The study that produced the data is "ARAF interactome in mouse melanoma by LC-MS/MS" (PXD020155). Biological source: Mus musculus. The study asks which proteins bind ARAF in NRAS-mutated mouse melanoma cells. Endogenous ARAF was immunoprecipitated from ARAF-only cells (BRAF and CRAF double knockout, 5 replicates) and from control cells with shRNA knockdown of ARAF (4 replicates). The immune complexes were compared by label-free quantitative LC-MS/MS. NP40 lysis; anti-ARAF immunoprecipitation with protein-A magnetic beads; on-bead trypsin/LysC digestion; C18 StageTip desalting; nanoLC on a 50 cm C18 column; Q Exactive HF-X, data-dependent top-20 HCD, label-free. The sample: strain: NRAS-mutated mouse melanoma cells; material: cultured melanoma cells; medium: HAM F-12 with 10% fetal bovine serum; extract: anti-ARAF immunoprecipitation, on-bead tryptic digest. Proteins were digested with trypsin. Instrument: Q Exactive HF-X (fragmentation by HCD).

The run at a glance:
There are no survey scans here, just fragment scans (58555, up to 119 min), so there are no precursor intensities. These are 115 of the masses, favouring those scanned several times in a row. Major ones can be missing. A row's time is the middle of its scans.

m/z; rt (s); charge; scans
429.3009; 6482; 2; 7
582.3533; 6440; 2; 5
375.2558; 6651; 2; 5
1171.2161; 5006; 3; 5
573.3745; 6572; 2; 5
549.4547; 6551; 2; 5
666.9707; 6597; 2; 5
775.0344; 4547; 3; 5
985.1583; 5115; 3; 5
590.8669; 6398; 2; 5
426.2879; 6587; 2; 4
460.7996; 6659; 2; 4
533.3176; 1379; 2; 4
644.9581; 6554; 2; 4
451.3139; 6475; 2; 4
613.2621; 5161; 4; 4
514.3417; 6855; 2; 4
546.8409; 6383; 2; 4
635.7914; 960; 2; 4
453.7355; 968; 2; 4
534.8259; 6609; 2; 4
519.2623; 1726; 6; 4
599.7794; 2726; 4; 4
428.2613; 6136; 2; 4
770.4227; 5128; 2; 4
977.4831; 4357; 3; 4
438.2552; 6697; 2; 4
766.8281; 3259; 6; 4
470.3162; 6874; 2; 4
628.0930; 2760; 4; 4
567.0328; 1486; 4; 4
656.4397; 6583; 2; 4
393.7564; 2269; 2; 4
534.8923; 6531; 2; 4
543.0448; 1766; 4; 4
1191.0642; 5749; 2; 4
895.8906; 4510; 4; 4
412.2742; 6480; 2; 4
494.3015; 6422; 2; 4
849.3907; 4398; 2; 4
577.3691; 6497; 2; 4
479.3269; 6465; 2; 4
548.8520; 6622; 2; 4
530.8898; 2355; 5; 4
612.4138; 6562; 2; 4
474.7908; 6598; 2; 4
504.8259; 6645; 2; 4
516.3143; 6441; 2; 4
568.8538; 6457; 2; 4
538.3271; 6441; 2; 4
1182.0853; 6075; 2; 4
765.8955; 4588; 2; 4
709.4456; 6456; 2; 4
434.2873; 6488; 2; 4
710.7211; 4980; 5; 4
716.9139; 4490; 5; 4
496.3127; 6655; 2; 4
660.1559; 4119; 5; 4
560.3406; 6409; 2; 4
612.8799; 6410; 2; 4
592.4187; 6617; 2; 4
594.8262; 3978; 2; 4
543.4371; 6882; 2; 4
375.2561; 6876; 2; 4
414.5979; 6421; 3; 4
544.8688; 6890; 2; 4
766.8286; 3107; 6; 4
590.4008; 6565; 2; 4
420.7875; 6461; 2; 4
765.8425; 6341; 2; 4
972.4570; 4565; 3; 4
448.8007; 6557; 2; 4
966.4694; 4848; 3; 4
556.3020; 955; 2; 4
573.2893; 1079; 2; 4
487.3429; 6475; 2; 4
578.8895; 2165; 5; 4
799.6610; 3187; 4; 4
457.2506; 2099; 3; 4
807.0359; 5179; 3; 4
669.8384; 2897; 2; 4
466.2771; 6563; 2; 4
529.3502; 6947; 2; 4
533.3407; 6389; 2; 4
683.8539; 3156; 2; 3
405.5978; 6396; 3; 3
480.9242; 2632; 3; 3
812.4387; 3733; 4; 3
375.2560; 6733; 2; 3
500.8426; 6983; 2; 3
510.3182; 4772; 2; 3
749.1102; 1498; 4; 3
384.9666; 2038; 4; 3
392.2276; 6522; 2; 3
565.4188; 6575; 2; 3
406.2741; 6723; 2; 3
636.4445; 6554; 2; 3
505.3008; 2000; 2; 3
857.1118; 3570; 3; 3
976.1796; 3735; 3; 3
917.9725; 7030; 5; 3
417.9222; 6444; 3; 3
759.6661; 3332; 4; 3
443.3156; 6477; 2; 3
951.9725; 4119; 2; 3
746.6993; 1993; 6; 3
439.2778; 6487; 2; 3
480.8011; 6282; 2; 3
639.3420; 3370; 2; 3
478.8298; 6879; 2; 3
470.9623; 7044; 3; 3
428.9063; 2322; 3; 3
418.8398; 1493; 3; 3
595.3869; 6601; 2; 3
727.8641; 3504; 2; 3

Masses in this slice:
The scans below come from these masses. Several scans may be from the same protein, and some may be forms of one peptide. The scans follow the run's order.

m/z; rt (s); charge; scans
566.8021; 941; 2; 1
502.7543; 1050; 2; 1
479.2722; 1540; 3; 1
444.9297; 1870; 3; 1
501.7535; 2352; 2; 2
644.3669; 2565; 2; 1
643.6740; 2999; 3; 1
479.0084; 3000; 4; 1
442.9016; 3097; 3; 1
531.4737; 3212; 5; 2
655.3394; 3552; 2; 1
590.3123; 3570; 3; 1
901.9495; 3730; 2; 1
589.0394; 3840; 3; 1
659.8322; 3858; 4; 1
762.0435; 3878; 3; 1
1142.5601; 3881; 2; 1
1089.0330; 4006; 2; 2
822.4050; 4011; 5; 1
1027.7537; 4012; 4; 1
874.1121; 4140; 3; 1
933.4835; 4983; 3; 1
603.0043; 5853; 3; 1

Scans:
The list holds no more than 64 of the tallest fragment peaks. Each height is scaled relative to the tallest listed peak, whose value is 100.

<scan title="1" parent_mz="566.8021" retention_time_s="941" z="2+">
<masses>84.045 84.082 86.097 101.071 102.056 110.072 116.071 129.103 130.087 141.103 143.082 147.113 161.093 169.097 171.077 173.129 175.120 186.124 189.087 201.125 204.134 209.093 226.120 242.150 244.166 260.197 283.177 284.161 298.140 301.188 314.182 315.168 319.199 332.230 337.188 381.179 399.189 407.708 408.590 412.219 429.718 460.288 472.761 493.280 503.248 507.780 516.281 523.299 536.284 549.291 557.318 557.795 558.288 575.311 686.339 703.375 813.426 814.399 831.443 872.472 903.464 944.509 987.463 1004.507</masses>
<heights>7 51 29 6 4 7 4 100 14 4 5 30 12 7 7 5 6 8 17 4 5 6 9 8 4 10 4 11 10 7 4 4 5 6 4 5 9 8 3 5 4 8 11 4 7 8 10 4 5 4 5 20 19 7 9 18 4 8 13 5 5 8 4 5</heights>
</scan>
Peptide: TSLQQDQGKK, 0.98
Source protein: E3 ubiquitin-protein ligase MYCBP2 (Mycbp2, Q7TPH6)
Annotation: 84.045 (Imm-Q-NH3), 84.082 (Imm-K-NH3), 86.097 (Imm-L/I), 101.071 (Imm-Q), 129.103 (y1-H2O), 130.087 (y1-NH3), 147.113 (y1), 161.093 (a2), 171.077 (b2-H2O), 173.129 (int(SL-CO)), 186.124 (int(GK)), 189.087 (b2), 201.125 (int(SL)), 242.150 (int(LQ)), 284.161 (b3-H2O), 314.182 (int(QGK)), 332.230 (y3), 407.708 (y7-NH3²⁺), 412.219 (b4-H2O), 460.288 (y4), 472.761 (y8²⁺), 516.281 (y9²⁺), 557.795 (parent-H2O²⁺), 558.288 (b5), 575.311 (y5), 686.339 (y6-NH3), 703.375 (y6), 813.426 (y7-H2O), 814.399 (y7-NH3), 831.443 (y7), 944.509 (y8)

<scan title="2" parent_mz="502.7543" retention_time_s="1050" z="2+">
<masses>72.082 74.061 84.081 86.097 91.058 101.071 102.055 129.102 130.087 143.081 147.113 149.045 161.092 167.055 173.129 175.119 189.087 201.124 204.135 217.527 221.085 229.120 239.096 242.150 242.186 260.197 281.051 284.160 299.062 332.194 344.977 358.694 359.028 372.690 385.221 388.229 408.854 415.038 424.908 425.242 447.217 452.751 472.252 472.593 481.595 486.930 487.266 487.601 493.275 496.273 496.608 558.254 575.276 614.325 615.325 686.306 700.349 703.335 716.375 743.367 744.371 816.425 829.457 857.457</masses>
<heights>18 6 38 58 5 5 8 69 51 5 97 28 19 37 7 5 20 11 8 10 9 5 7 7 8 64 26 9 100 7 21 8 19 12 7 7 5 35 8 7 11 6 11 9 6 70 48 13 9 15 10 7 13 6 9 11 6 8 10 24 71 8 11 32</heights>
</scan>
Compared with scan 1, this peptide measures about 128.10 Da lighter. Shared peaks include that scan's b2 and y1. Moved by the same mass: that scan's y3 to 204.135 (y2 here), y4 to 332.194 (y3 here), y5 to 447.217 (y4 here), y6 to 575.276 (y5 here), y7 to 703.335 (y6 here).
Peptide: TSLQQDQGK, 0.99
Source protein: E3 ubiquitin-protein ligase MYCBP2 (Mycbp2, Q7TPH6)
Annotation: 74.061 (a1), 84.081 (Imm-K-NH3), 86.097 (Imm-L/I), 101.071 (Imm-Q), 129.102 (y1-H2O), 130.087 (y1-NH3), 147.113 (y1), 161.092 (a2), 189.087 (b2), 204.135 (y2), 284.160 (b3-H2O), 332.194 (y3), 447.217 (y4), 558.254 (y5-NH3), 575.276 (y5), 686.306 (y6-NH3), 703.335 (y6), 816.425 (y7)

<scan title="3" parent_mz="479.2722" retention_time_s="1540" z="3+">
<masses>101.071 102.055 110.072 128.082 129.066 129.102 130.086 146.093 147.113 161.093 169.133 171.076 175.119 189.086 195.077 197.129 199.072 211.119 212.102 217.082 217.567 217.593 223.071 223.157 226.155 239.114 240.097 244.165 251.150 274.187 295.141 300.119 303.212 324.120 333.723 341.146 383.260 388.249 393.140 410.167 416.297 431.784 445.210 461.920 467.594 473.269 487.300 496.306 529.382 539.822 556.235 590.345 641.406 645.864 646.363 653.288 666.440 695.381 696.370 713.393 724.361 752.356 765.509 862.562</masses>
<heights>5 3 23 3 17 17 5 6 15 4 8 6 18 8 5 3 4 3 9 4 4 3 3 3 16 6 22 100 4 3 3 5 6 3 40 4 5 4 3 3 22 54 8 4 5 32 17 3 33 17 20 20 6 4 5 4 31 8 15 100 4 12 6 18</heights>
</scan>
Peptide: QQTSEPVHILKR, 0.99
Source protein: E3 ubiquitin-protein ligase MYCBP2 (Mycbp2, Q7TPH6)
Annotation: 101.071 (a1), 102.055 (Imm-E), 110.072 (Imm-H), 161.093 (int(TS-CO)), 169.133 (int(PV-CO)), 171.076 (int(TS-H2O)), 175.119 (y1), 189.086 (int(TS)), 197.129 (int(PV)), 199.072 (int(SE-H2O)), 217.082 (int(SE)), 223.157 (int(HI-CO)), 239.114 (b2-H2O), 240.097 (b2-NH3), 251.150 (int(HI)), 303.212 (y2), 333.723 (y5²⁺), 341.146 (b3-NH3), 383.260 (y6²⁺), 416.297 (y3), 431.784 (y7²⁺), 473.269 (parent-H2O³⁺), 487.300 (y8-H2O²⁺), 496.306 (y8²⁺), 529.382 (y4), 539.822 (y9²⁺), 556.235 (b5-H2O), 590.345 (y10²⁺), 645.864 (y11-NH3²⁺), 646.363 (y11-NH3²⁺+i), 653.288 (b6-H2O), 666.440 (y5), 752.356 (b7-H2O), 765.509 (y6), 862.562 (y7)

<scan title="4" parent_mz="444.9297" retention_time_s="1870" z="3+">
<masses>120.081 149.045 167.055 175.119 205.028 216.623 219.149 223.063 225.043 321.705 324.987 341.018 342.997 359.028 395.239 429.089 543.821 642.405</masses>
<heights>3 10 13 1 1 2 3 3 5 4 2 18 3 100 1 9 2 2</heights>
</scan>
Peptide: FVAKDSAGLRIR, 0.60
Source protein: E3 ubiquitin-protein ligase MYCBP2 (Mycbp2, Q7TPH6), if the peptide is right
Annotation: 120.081 (Imm-F), 175.119 (y1), 219.149 (a2), 543.821 (y10²⁺)

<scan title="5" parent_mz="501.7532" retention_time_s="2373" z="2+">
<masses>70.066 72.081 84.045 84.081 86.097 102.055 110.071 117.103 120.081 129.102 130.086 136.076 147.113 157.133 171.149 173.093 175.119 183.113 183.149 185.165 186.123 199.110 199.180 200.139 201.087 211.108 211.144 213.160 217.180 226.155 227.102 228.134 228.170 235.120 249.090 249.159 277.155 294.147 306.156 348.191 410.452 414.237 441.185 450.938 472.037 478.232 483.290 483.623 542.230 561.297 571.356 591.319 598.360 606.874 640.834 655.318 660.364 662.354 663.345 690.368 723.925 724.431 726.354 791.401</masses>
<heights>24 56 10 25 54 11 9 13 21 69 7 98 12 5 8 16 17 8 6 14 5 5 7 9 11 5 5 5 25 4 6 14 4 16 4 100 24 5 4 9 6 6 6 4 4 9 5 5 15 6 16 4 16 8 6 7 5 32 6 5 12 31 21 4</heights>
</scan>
Peptide: YIAITM(ox)M(ox)K, 0.99
Source protein: E3 ubiquitin-protein ligase MYCBP2 (Mycbp2, Q7TPH6)
Annotation: 84.081 (Imm-K-NH3), 86.097 (Imm-L/I), 129.102 (y1-H2O), 130.086 (y1-NH3), 136.076 (Imm-Y), 147.113 (y1), 249.159 (a2), 277.155 (b2), 294.147 (y2), 348.191 (b3), 441.185 (y3), 478.232 (y4-CH4SO), 542.230 (y4), 591.319 (y5-CH4SO), 655.318 (y5), 662.354 (y6-CH4SO), 726.354 (y6)

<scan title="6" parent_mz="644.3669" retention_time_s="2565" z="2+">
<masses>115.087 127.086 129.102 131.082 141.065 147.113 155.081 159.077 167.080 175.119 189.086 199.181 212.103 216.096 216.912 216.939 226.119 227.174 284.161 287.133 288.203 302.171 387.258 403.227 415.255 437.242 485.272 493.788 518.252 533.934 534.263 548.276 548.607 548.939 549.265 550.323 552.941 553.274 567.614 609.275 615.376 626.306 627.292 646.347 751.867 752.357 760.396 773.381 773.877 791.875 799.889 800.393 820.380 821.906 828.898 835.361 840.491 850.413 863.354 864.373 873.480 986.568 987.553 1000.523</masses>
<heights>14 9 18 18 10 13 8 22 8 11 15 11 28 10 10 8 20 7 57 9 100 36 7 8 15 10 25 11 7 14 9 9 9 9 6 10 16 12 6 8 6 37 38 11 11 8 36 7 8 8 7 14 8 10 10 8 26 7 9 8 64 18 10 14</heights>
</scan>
Peptide: TSLILNKDDIR, 0.99
Source protein: E3 ubiquitin-protein ligase MYCBP2 (Mycbp2, Q7TPH6)
Annotation: 175.119 (y1), 189.086 (b2), 199.181 (int(LI-CO)), 227.174 (int(LI)), 284.161 (b3-H2O), 288.203 (y2), 302.171 (b3), 387.258 (a4), 403.227 (y3), 415.255 (b4), 437.242 (y7²⁺), 485.272 (y8-NH3²⁺), 493.788 (y8²⁺), 518.252 (y4), 550.323 (y9²⁺), 646.347 (y5), 760.396 (y6), 873.480 (y7), 986.568 (y8), 1000.523 (b9)

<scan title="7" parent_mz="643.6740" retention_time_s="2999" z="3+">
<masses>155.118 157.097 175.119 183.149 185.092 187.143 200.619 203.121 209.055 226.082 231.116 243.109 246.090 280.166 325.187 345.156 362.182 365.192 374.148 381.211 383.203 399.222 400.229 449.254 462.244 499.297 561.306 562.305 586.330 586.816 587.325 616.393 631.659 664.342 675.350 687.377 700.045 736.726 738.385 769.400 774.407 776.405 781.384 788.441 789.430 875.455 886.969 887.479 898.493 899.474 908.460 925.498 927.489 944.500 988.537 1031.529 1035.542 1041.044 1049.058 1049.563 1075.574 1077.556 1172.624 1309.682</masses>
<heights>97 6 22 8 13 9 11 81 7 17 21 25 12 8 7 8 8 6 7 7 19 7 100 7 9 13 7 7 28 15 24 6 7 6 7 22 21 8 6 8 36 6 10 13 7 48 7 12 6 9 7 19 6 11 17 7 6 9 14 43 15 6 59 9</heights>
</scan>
Peptide: not identified

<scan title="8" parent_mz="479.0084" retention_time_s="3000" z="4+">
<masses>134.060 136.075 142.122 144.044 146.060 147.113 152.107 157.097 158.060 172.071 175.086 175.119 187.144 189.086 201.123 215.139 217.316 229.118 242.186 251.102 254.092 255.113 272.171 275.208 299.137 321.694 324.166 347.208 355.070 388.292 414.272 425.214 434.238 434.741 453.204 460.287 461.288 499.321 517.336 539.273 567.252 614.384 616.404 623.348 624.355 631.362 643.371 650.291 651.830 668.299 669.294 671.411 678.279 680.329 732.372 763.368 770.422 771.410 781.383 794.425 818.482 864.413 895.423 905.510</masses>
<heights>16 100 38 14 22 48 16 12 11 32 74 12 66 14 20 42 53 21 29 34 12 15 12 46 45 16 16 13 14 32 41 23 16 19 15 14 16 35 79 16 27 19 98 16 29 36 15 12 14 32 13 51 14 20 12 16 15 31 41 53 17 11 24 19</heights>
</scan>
Peptide: LTSVHENLNSW(ox)VELKK, 0.90
Source protein: E3 ubiquitin-protein ligase MYCBP2 (Mycbp2, Q7TPH6)
Annotation: 147.113 (y1), 187.144 (a2), 215.139 (b2), 275.208 (y2), 324.166 (int(SVH)), 388.292 (y3), 425.214 (int(TSVH)), 499.321 (y4-H2O), 517.336 (y4), 539.273 (b10-H2O²⁺), 616.404 (y5), 763.368 (b13²⁺), 781.383 (b7), 818.482 (y6), 905.510 (y7)

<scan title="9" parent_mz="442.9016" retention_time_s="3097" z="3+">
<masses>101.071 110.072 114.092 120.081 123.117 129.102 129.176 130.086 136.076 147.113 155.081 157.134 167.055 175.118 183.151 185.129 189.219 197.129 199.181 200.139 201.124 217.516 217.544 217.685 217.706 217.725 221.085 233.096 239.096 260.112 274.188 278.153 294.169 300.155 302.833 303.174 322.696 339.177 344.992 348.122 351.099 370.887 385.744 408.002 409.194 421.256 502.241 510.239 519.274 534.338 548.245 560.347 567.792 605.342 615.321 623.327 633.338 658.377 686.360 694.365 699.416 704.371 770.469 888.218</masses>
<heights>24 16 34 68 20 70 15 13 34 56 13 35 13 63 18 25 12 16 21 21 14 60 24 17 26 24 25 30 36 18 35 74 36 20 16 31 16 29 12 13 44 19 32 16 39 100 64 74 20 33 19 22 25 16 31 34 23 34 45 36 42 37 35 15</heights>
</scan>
Peptide: EARYIAITMMK, 0.99
Source protein: E3 ubiquitin-protein ligase MYCBP2 (Mycbp2, Q7TPH6)
Annotation: 129.102 (y1-H2O), 130.086 (y1-NH3), 136.076 (Imm-Y), 147.113 (y1), 278.153 (y2), 339.177 (b3-H2O), 409.194 (y3), 502.241 (b4-H2O), 510.239 (y4), 605.342 (a5), 615.321 (b5-H2O), 623.327 (y5), 633.338 (b5), 686.360 (b6-H2O), 694.365 (y6), 704.371 (b6)

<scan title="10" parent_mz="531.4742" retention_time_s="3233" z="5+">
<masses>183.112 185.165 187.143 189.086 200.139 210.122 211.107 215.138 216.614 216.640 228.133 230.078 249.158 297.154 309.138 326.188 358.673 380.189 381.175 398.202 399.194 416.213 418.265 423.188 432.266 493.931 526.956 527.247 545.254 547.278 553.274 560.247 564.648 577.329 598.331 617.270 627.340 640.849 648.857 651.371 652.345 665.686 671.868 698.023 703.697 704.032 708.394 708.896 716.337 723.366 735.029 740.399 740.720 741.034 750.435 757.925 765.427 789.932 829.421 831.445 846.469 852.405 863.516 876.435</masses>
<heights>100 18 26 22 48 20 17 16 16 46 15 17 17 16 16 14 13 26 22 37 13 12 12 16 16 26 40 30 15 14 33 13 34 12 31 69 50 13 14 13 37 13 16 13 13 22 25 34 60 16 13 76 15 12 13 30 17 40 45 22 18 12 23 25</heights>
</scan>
Peptide: QVSTENDSTLVHRFPLLVGHM(ox)EK, 0.99
Source protein: E3 ubiquitin-protein ligase MYCBP2 (Mycbp2, Q7TPH6)
Annotation: 187.143 (int(TL-CO)), 189.086 (int(ST)), 200.139 (a2), 210.122 (b2-H2O), 211.107 (b2-NH3), 215.138 (int(TL)), 228.133 (b2), 230.078 (int(ND)), 297.154 (b3-H2O), 309.138 (y5²⁺), 358.673 (y6²⁺), 398.202 (b4-H2O), 416.213 (b4), 423.188 (y3), 493.931 (y12³⁺), 526.956 (y13³⁺), 527.247 (b5-H2O), 545.254 (b5), 553.274 (y5-CH4SO), 560.247 (y4), 564.648 (y14³⁺), 598.331 (y15³⁺), 617.270 (y5), 627.340 (y16³⁺), 665.686 (y17³⁺), 671.868 (y11²⁺), 703.697 (y18³⁺), 704.032 (y18³⁺+i), 708.394 (y12-CH4SO²⁺), 708.896 (y12-CH4SO²⁺+i), 716.337 (y6), 740.399 (y12²⁺), 757.925 (y13-CH4SO²⁺), 765.427 (y7-CH4SO), 789.932 (y13²⁺), 829.421 (y7), 846.469 (y14²⁺)

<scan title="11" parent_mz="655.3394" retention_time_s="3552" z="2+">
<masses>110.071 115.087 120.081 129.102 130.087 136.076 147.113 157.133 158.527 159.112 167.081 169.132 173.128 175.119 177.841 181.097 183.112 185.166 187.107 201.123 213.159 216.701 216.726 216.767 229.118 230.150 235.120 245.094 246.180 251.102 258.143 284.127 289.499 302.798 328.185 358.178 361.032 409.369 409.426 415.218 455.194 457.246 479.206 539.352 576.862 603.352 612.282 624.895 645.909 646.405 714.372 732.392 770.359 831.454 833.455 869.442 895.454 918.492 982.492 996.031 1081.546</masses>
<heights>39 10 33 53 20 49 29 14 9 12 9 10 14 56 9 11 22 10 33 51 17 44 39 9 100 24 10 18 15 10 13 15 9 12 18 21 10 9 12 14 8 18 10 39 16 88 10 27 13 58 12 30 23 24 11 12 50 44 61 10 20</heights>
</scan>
Peptide: LDVSYEPM(ox)IVK, 0.99
Source protein: E3 ubiquitin-protein ligase MYCBP2 (Mycbp2, Q7TPH6)
Annotation: 129.102 (y1-H2O), 130.087 (y1-NH3), 136.076 (Imm-Y), 147.113 (y1), 201.123 (a2), 229.118 (b2), 246.180 (y2), 328.185 (b3), 358.178 (int(PM(ox)I)), 415.218 (b4), 457.246 (int(PM(ox)IV)), 539.352 (y5-CH4SO), 603.352 (y5), 732.392 (y6), 831.454 (y7-CH4SO), 895.454 (y7), 918.492 (y8-CH4SO), 982.492 (y8), 1081.546 (y9)

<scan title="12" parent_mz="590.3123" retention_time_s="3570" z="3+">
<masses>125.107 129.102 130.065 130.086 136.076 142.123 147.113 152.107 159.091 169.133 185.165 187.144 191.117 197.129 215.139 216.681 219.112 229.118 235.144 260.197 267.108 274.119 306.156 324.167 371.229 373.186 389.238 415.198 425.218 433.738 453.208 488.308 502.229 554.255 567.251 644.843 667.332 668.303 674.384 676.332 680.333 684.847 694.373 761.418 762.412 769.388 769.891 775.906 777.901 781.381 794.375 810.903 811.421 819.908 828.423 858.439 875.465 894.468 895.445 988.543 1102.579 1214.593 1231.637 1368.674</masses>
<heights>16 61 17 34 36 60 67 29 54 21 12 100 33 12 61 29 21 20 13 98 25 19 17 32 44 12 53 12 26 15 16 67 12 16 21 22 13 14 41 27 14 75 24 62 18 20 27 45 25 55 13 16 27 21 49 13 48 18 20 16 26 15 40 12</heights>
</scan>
Against scan 8, the neutral mass is about 144.09 Da lighter. Recurring here: scan 8's b2, b7 and y1. Shifted by that mass: that scan's y6 to 674.384 (y5 here), y7 to 761.418 (y6 here).
Peptide: LTSVHENLNSWVELK, 0.99
Source protein: E3 ubiquitin-protein ligase MYCBP2 (Mycbp2, Q7TPH6)
Annotation: 129.102 (y1-H2O), 130.086 (y1-NH3), 147.113 (y1), 159.091 (Imm-W), 187.144 (a2), 197.129 (b2-H2O), 215.139 (b2), 229.118 (int(VE)), 260.197 (y2), 267.108 (int(HE)), 274.119 (int(SW)), 306.156 (int(SVH-H2O)), 324.167 (int(SVH)), 371.229 (y3-H2O), 373.186 (int(SWV)), 389.238 (y3), 415.198 (int(WVE)), 453.208 (int(SVHE)), 488.308 (y4), 502.229 (int(SWVE)), 667.332 (b6), 674.384 (y5), 676.332 (y11-NH3²⁺), 684.847 (y11²⁺), 761.418 (y6), 769.388 (y13-NH3²⁺), 769.891 (y13-NH3²⁺+i), 777.901 (y13²⁺), 781.381 (b7), 819.908 (y14-NH3²⁺), 828.423 (y14²⁺), 858.439 (y7-NH3), 875.465 (y7), 894.468 (b8), 988.543 (y8), 1102.579 (y9), 1214.593 (y10-NH3), 1231.637 (y10), 1368.674 (y11)

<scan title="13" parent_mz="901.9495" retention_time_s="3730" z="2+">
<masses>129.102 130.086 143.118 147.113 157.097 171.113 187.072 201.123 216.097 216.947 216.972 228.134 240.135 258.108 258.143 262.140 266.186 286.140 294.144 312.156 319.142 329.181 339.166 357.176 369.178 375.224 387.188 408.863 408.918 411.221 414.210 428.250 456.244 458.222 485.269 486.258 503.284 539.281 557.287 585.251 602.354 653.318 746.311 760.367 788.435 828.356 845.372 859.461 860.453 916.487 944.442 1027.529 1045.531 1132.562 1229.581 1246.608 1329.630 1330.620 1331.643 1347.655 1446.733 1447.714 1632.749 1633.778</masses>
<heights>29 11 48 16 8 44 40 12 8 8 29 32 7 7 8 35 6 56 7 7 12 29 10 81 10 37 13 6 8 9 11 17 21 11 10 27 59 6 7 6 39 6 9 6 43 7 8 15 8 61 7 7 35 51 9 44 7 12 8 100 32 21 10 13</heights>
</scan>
Peptide: AVGEVTNSEGAWVQLDK, 0.99
Source protein: E3 ubiquitin-protein ligase MYCBP2 (Mycbp2, Q7TPH6)
Annotation: 129.102 (y1-H2O), 130.086 (y1-NH3), 143.118 (a2), 147.113 (y1), 157.097 (int(VG)), 171.113 (b2), 187.072 (int(GE)), 201.123 (int(VT)), 216.097 (int(TN)), 228.134 (b3), 258.108 (int(EGA)), 262.140 (y2), 286.140 (int(VGE)), 329.181 (a4), 339.166 (b4-H2O), 357.176 (b4), 375.224 (y3), 387.188 (int(GEVT)), 414.210 (int(WVQ)), 428.250 (a5), 456.244 (b5), 485.269 (y4-H2O), 486.258 (y4-NH3), 503.284 (y4), 539.281 (b6-H2O), 557.287 (b6), 602.354 (y5), 788.435 (y6), 859.461 (y7), 916.487 (y8), 1027.529 (y9-H2O), 1045.531 (y9), 1132.562 (y10), 1229.581 (y11-NH3), 1246.608 (y11), 1329.630 (y12-H2O), 1330.620 (y12-NH3), 1347.655 (y12), 1446.733 (y13)

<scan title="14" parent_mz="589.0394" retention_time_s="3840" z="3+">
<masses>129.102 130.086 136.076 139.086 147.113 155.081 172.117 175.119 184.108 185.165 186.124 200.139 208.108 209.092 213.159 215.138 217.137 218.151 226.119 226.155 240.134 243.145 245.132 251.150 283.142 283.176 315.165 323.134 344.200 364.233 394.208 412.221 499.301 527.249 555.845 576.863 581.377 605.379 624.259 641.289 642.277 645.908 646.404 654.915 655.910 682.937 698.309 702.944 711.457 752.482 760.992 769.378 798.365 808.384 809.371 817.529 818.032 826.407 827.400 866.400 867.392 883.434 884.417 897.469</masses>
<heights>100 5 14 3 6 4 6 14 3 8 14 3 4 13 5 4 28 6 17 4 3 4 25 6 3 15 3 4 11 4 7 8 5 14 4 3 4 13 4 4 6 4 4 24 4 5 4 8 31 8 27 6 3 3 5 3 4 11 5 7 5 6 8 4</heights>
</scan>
Peptide: MLVIVVLPVRNSLRR, 0.99
Source protein: E3 ubiquitin-protein ligase MYCBP2 (Mycbp2, Q7TPH6)
Annotation: 175.119 (y1), 217.137 (a2), 245.132 (b2), 315.165 (int(NSL)), 344.200 (b3), 499.301 (y8²⁺), 555.845 (y9²⁺), 605.379 (y10²⁺), 645.908 (y11-H2O²⁺), 646.404 (y11-NH3²⁺), 654.915 (y11²⁺), 702.944 (y12-NH3²⁺), 711.457 (y12²⁺), 752.482 (y13-NH3²⁺), 760.992 (y13²⁺), 817.529 (y14²⁺), 818.032 (y14²⁺+i)

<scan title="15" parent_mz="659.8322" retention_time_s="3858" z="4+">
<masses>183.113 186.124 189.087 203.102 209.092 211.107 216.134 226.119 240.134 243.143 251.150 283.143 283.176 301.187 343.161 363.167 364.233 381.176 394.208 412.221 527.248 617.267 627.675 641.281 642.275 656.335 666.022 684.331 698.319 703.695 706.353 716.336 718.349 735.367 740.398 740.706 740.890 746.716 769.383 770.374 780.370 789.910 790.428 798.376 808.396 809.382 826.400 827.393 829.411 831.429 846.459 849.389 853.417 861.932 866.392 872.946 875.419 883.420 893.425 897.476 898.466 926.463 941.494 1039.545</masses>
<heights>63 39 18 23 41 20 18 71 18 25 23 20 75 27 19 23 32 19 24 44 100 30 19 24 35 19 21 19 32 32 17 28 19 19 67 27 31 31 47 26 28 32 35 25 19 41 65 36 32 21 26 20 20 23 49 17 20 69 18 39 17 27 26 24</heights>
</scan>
Compared with scan 10, this peptide measures about 17.03 Da lighter. The peaks in common include scan 10's y5, y6, y7, y12²⁺, y14²⁺ and y18³⁺.
Peptide: (pyro)-QVSTENDSTLVHRFPLLVGHM(ox)EK, 0.90
Source protein: E3 ubiquitin-protein ligase MYCBP2 (Mycbp2, Q7TPH6)
Annotation: 183.113 (a2), 211.107 (b2), 381.176 (b4-H2O), 617.267 (y5), 642.275 (b6), 698.319 (y6-H2O), 703.695 (y18³⁺), 716.336 (y6), 740.398 (y12²⁺), 746.716 (y19³⁺), 829.411 (y7), 846.459 (y14²⁺), 1039.545 (y9)

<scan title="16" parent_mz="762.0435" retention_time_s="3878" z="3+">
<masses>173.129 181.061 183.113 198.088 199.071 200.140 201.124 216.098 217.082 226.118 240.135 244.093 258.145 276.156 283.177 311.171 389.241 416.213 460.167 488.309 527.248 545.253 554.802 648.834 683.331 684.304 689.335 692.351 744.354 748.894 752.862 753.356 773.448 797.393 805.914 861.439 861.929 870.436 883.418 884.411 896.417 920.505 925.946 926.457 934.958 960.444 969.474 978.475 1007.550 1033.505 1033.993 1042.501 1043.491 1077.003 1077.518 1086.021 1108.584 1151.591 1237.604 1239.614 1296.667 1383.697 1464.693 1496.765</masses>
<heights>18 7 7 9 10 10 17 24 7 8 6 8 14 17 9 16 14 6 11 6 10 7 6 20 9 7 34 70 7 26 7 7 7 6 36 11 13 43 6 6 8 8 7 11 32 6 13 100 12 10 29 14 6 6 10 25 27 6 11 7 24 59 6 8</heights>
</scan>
Peptide: LSQSEENISGMTSFREVLEK, 0.99
Source protein: E3 ubiquitin-protein ligase MYCBP2 (Mycbp2, Q7TPH6)
Annotation: 173.129 (a2), 183.113 (b2-H2O), 198.088 (int(SQ-H2O)), 199.071 (int(SE-H2O)), 201.124 (b2), 216.098 (int(SQ)), 217.082 (int(SE)), 244.093 (int(EN)), 258.145 (y2-H2O), 276.156 (y2), 311.171 (b3-H2O), 389.241 (y3), 416.213 (b4), 460.167 (int(SEEN)), 488.309 (y4), 527.248 (b5-H2O), 545.253 (b5), 554.802 (y9²⁺), 648.834 (y11²⁺), 692.351 (y12²⁺), 748.894 (y13²⁺), 773.448 (y6), 797.393 (y14-NH3²⁺), 805.914 (y14²⁺), 861.439 (y15-H2O²⁺), 861.929 (y15-NH3²⁺), 870.436 (y15²⁺), 883.418 (b8-H2O), 884.411 (b8-NH3), 925.946 (y16-H2O²⁺), 926.457 (y16-NH3²⁺), 934.958 (y16²⁺), 969.474 (y17-H2O²⁺), 978.475 (y17²⁺), 1007.550 (y8), 1033.505 (y18-H2O²⁺), 1033.993 (y18-NH3²⁺), 1042.501 (y18²⁺), 1077.003 (y19-H2O²⁺), 1077.518 (y19-NH3²⁺), 1086.021 (y19²⁺), 1108.584 (y9), 1296.667 (y11), 1383.697 (y12), 1496.765 (y13)

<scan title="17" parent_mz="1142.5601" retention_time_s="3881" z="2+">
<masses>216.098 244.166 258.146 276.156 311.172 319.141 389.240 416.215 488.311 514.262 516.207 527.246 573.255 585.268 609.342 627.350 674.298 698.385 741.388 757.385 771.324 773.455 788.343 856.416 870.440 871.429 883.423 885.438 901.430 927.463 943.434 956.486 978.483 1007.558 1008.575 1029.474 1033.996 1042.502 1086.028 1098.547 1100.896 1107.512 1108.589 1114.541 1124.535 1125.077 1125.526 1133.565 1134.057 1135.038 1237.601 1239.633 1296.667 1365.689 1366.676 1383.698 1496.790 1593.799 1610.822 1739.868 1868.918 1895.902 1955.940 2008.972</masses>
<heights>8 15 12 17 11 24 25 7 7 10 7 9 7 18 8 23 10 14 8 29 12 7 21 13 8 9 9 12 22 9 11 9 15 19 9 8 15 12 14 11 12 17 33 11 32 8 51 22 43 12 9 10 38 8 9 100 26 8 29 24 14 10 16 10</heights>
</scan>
The same neutral mass as scan 16, at another charge and at about the same time. Shared peaks include scan 16's y9, y11, y12, y13, y15²⁺, y17²⁺, y18²⁺ and y19²⁺.
Peptide: LSQSEENISGMTSFREVLEK, 0.99
Source protein: E3 ubiquitin-protein ligase MYCBP2 (Mycbp2, Q7TPH6)
Annotation: 216.098 (int(SQ)), 258.146 (y2-H2O), 276.156 (y2), 311.172 (b3-H2O), 389.240 (y3), 416.215 (b4), 488.311 (y4), 527.246 (b5-H2O), 674.298 (b6), 771.324 (b7-NH3), 773.455 (y6), 788.343 (b7), 870.440 (y15²⁺), 883.423 (b8-H2O), 901.430 (b8), 978.483 (y17²⁺), 1007.558 (y8), 1033.996 (y18-NH3²⁺), 1042.502 (y18²⁺), 1086.028 (y19²⁺), 1108.589 (y9), 1133.565 (parent-H2O²⁺), 1134.057 (parent-NH3²⁺), 1239.633 (y10), 1296.667 (y11), 1365.689 (y12-H2O), 1366.676 (y12-NH3), 1383.698 (y12), 1496.790 (y13), 1593.799 (y14-NH3), 1610.822 (y14), 1739.868 (y15), 1868.918 (y16), 1895.902 (b17), 1955.940 (y17), 2008.972 (b18)

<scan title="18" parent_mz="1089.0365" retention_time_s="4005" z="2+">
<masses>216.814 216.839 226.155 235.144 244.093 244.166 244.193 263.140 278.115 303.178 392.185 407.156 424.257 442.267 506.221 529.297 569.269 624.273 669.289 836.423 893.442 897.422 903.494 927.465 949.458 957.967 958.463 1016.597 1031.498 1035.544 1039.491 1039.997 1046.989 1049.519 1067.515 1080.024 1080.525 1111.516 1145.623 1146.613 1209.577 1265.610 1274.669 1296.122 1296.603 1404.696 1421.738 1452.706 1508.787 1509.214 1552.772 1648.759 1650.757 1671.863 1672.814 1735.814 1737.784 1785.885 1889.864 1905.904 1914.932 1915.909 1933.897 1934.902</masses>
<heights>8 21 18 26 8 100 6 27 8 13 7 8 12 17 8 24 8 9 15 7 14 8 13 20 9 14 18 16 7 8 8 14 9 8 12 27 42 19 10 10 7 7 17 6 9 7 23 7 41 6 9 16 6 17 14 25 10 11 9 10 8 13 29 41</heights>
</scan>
Peptide: VYENYSFEELRFASPTPK, 0.99
Source protein: E3 ubiquitin-protein ligase MYCBP2 (Mycbp2, Q7TPH6)
Annotation: 226.155 (y2-H2O), 235.144 (a2), 244.093 (int(EN)), 244.166 (y2), 263.140 (b2), 278.115 (int(NY)), 392.185 (b3), 407.156 (int(YEN)), 424.257 (y4-H2O), 442.267 (y4), 506.221 (b4), 529.297 (y5), 669.289 (b5), 836.423 (y14²⁺), 893.442 (y15²⁺), 903.494 (y8), 949.458 (y16-NH3²⁺), 957.967 (y16²⁺), 958.463 (b16-H2O²⁺), 1016.597 (y9), 1039.491 (y17²⁺), 1039.997 (y17²⁺+i), 1080.024 (parent-H2O²⁺), 1080.525 (parent-NH3²⁺), 1145.623 (y10), 1274.669 (y11), 1404.696 (y12-NH3), 1421.738 (y12), 1508.787 (y13), 1648.759 (b13), 1671.863 (y14), 1735.814 (b14), 1785.885 (y15), 1905.904 (a16), 1914.932 (y16), 1915.909 (b16-H2O), 1933.897 (b16), 1934.902 (b16+i)

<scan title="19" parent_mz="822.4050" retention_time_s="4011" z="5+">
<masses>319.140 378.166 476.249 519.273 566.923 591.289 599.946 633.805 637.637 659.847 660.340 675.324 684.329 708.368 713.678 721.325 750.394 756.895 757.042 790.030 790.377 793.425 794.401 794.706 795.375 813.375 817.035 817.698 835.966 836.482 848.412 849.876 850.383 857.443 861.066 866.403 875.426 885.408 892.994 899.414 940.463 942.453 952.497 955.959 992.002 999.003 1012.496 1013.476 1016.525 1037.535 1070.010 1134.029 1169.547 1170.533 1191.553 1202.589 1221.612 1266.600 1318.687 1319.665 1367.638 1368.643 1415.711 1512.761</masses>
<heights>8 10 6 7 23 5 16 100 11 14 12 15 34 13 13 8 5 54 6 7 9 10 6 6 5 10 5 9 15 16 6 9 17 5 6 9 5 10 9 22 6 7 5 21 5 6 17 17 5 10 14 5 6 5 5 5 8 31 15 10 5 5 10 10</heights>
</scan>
Peptide: DRGGNQYLRHEDEQVLLDQNSQPPPPSPFSVQAFNK, 0.90
Source protein: E3 ubiquitin-protein ligase MYCBP2 (Mycbp2, Q7TPH6)
Annotation: 476.249 (int(PPPPS)), 519.273 (y9²⁺), 566.923 (b14³⁺), 599.946 (b15³⁺), 637.637 (b16³⁺), 659.847 (y12²⁺), 675.324 (b17³⁺), 708.368 (y13²⁺), 713.678 (b18³⁺), 721.325 (b12²⁺), 756.895 (y14²⁺), 793.425 (y7), 849.876 (b14²⁺), 850.383 (b14²⁺+i), 899.414 (b15²⁺), 955.959 (b16²⁺), 1012.496 (b17²⁺), 1037.535 (y9), 1070.010 (b18²⁺), 1134.029 (b19²⁺), 1221.612 (y11), 1318.687 (y12), 1415.711 (y13), 1512.761 (y14)
Likely interfering peptide: FETPGVM(ox)QFSVEEK, charge 2, m/z 822.38; its peaks: 378.166 (b3), 1169.547 (y10), 1266.600 (y11), 1367.638 (y12)

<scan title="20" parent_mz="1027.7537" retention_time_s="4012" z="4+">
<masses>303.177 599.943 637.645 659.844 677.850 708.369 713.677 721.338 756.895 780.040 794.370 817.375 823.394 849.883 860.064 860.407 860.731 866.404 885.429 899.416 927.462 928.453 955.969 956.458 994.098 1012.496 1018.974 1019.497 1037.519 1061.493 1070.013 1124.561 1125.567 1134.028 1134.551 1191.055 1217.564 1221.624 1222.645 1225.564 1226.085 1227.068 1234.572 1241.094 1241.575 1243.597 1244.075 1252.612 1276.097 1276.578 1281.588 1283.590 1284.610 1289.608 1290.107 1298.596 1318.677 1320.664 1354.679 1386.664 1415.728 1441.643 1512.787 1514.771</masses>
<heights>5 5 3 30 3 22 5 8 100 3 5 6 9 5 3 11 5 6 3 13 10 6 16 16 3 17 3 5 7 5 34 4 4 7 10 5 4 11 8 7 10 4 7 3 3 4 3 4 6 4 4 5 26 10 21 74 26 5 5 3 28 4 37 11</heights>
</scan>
Same neutral mass as scan 19, in a different charge state and at about the same time. The peaks in common include that scan's b19²⁺, y11, y12, y12²⁺, y13, y13²⁺, y14 and y14²⁺.
Peptide: DRGGNQYLRHEDEQVLLDQNSQPPPPSPFSVQAFNK, 0.90
Source protein: E3 ubiquitin-protein ligase MYCBP2 (Mycbp2, Q7TPH6)
Annotation: 599.943 (b15³⁺), 637.645 (b16³⁺), 659.844 (y12²⁺), 708.369 (y13²⁺), 713.677 (b18³⁺), 721.338 (b12²⁺), 756.895 (y14²⁺), 794.370 (b20³⁺), 823.394 (b21³⁺), 849.883 (b14²⁺), 899.416 (b15²⁺), 955.969 (b16²⁺), 1012.496 (b17²⁺), 1061.493 (b18-NH3²⁺), 1070.013 (b18²⁺), 1124.561 (y10), 1125.567 (y10+i), 1134.028 (b19²⁺), 1191.055 (b20²⁺), 1221.624 (y11), 1225.564 (b21-H2O²⁺), 1226.085 (b21-NH3²⁺), 1234.572 (b21²⁺), 1289.608 (b22-H2O²⁺), 1290.107 (b22-NH3²⁺), 1298.596 (b22²⁺), 1318.677 (y12), 1386.664 (b24-H2O²⁺), 1415.728 (y13), 1441.643 (b12), 1512.787 (y14)

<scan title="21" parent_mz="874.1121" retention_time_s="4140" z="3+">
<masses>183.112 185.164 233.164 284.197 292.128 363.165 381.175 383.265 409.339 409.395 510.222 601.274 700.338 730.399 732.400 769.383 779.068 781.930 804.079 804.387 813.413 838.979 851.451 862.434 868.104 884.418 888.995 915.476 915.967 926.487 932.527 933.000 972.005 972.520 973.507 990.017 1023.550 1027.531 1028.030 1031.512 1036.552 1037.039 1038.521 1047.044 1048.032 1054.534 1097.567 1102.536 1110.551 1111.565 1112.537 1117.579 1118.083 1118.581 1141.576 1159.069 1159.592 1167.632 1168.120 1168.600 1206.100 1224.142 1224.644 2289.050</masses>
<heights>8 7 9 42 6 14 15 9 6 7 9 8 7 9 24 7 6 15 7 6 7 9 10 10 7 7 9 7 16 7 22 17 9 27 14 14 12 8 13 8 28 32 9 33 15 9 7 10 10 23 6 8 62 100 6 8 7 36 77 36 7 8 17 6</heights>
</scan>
Compared with scan 15, this peptide measures about 15.99 Da lighter. Moved by the same mass, divided by the ion's charge: that scan's y5 to 601.274, y6 to 700.338, y7 to 813.413, y9 to 1023.550, y12²⁺ to 732.400.
Peptide: (pyro)-QVSTENDSTLVHRFPLLVGHMEK, 0.99
Source protein: E3 ubiquitin-protein ligase MYCBP2 (Mycbp2, Q7TPH6)
Annotation: 183.112 (a2), 381.175 (b4-H2O), 383.265 (int(LLVG)), 510.222 (b5-H2O), 601.274 (y5), 700.338 (y6), 732.400 (y12²⁺), 781.930 (y13²⁺), 813.413 (y7), 868.104 (parent-H2O³⁺), 888.995 (y15²⁺), 990.017 (y17²⁺), 1023.550 (y9), 1038.521 (y18-NH3²⁺), 1047.044 (y18²⁺), 1111.565 (y19²⁺)

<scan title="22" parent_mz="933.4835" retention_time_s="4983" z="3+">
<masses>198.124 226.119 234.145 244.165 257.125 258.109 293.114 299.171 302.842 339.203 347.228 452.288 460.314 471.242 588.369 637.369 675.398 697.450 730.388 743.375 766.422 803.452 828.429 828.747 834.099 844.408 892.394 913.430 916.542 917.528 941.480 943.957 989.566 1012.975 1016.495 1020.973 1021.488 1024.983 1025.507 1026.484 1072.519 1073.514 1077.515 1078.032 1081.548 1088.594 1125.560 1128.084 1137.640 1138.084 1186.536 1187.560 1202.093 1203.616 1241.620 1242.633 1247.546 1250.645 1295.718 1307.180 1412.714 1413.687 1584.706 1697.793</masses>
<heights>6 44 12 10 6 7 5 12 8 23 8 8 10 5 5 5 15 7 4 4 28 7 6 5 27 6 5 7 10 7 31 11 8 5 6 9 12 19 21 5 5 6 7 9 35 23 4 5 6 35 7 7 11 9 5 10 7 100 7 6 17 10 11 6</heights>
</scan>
Peptide: GQIPQILYYRSEFDGDLQSQLLSK, 0.99
Source protein: E3 ubiquitin-protein ligase MYCBP2 (Mycbp2, Q7TPH6)
Annotation: 198.124 (int(PQ-CO)), 226.119 (int(PQ)), 234.145 (y2), 299.171 (b3), 339.203 (int(QIP)), 347.228 (y3), 452.288 (int(IPQI)), 460.314 (y4), 588.369 (y5), 637.369 (b6), 675.398 (y6), 803.452 (y7), 834.099 (y21³⁺), 916.542 (y8), 1016.495 (y17-NH3²⁺), 1024.983 (y17²⁺), 1072.519 (y18-H2O²⁺), 1081.548 (y18²⁺), 1088.594 (y10), 1138.084 (y19²⁺), 1202.093 (y20²⁺), 1203.616 (y11), 1241.620 (y21-H2O²⁺), 1250.645 (y21²⁺), 1307.180 (y22²⁺)

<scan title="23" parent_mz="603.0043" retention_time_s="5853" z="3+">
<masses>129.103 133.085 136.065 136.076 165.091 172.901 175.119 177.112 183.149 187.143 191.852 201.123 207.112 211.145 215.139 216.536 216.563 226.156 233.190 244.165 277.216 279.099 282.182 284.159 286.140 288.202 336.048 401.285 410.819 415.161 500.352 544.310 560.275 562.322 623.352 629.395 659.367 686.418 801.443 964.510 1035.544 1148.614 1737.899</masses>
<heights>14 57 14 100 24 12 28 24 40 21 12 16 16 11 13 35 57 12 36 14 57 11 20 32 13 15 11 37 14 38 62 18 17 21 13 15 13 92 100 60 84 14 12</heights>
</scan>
Peptide: LTSLFPIAYDGEVLLR, 0.99
Source protein: E3 ubiquitin-protein ligase MYCBP2 (Mycbp2, Q7TPH6)
Annotation: 136.076 (Imm-Y), 175.119 (y1), 183.149 (int(PI-CO)), 187.143 (a2), 201.123 (int(SL)), 211.145 (int(PI)), 215.139 (b2), 279.099 (int(YD)), 282.182 (int(PIA)), 284.159 (b3-H2O), 286.140 (int(GEV)), 288.202 (y2), 401.285 (y3), 500.352 (y4), 544.310 (b5-H2O), 562.322 (b5), 623.352 (y11²⁺), 629.395 (y5), 659.367 (b6), 686.418 (y6), 801.443 (y7), 964.510 (y8), 1035.544 (y9), 1148.614 (y10)

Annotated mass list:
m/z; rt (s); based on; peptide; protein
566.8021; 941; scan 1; TSLQQDQGKK; Mycbp2
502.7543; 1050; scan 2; TSLQQDQGK; Mycbp2
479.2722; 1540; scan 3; QQTSEPVHILKR; Mycbp2
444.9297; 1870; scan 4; FVAKDSAGLRIR (uncertain); Mycbp2, if the peptide is right
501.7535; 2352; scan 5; YIAITM(ox)M(ox)K; Mycbp2
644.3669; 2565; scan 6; TSLILNKDDIR; Mycbp2
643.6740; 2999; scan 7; unassigned; -
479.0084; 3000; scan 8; LTSVHENLNSW(ox)VELKK; Mycbp2
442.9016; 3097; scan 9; EARYIAITMMK; Mycbp2
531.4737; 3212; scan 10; QVSTENDSTLVHRFPLLVGHM(ox)EK; Mycbp2
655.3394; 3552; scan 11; LDVSYEPM(ox)IVK; Mycbp2
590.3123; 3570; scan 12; LTSVHENLNSWVELK; Mycbp2
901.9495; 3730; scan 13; AVGEVTNSEGAWVQLDK; Mycbp2
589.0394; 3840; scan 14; MLVIVVLPVRNSLRR; Mycbp2
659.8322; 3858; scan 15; (pyro)-QVSTENDSTLVHRFPLLVGHM(ox)EK; Mycbp2
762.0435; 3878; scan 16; LSQSEENISGMTSFREVLEK; Mycbp2
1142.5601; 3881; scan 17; LSQSEENISGMTSFREVLEK; Mycbp2
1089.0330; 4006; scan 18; VYENYSFEELRFASPTPK; Mycbp2
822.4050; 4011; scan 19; DRGGNQYLRHEDEQVLLDQNSQPPPPSPFSVQAFNK; Mycbp2
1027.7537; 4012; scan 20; DRGGNQYLRHEDEQVLLDQNSQPPPPSPFSVQAFNK; Mycbp2
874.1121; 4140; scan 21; (pyro)-QVSTENDSTLVHRFPLLVGHMEK; Mycbp2
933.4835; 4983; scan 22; GQIPQILYYRSEFDGDLQSQLLSK; Mycbp2
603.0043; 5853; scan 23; LTSLFPIAYDGEVLLR; Mycbp2

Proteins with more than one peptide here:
- Scans 1, 2, 3, 5, 6, 8, 9, 10, 11, 12, 13, 14, 15, 16, 17, 18, 19, 20, 21, 22 and 23: 17 peptides of E3 ubiquitin-protein ligase MYCBP2 (Mycbp2, Q7TPH6). These scans cover residues 1398-1409, 1599-1614, 1619-1676, 1872-1895, 2080-2095, 2267-2277, 2315-2324, 2351-2390, 2645-2661 and 2681-2716 of its 4749 residues. Scan 4 may belong here too.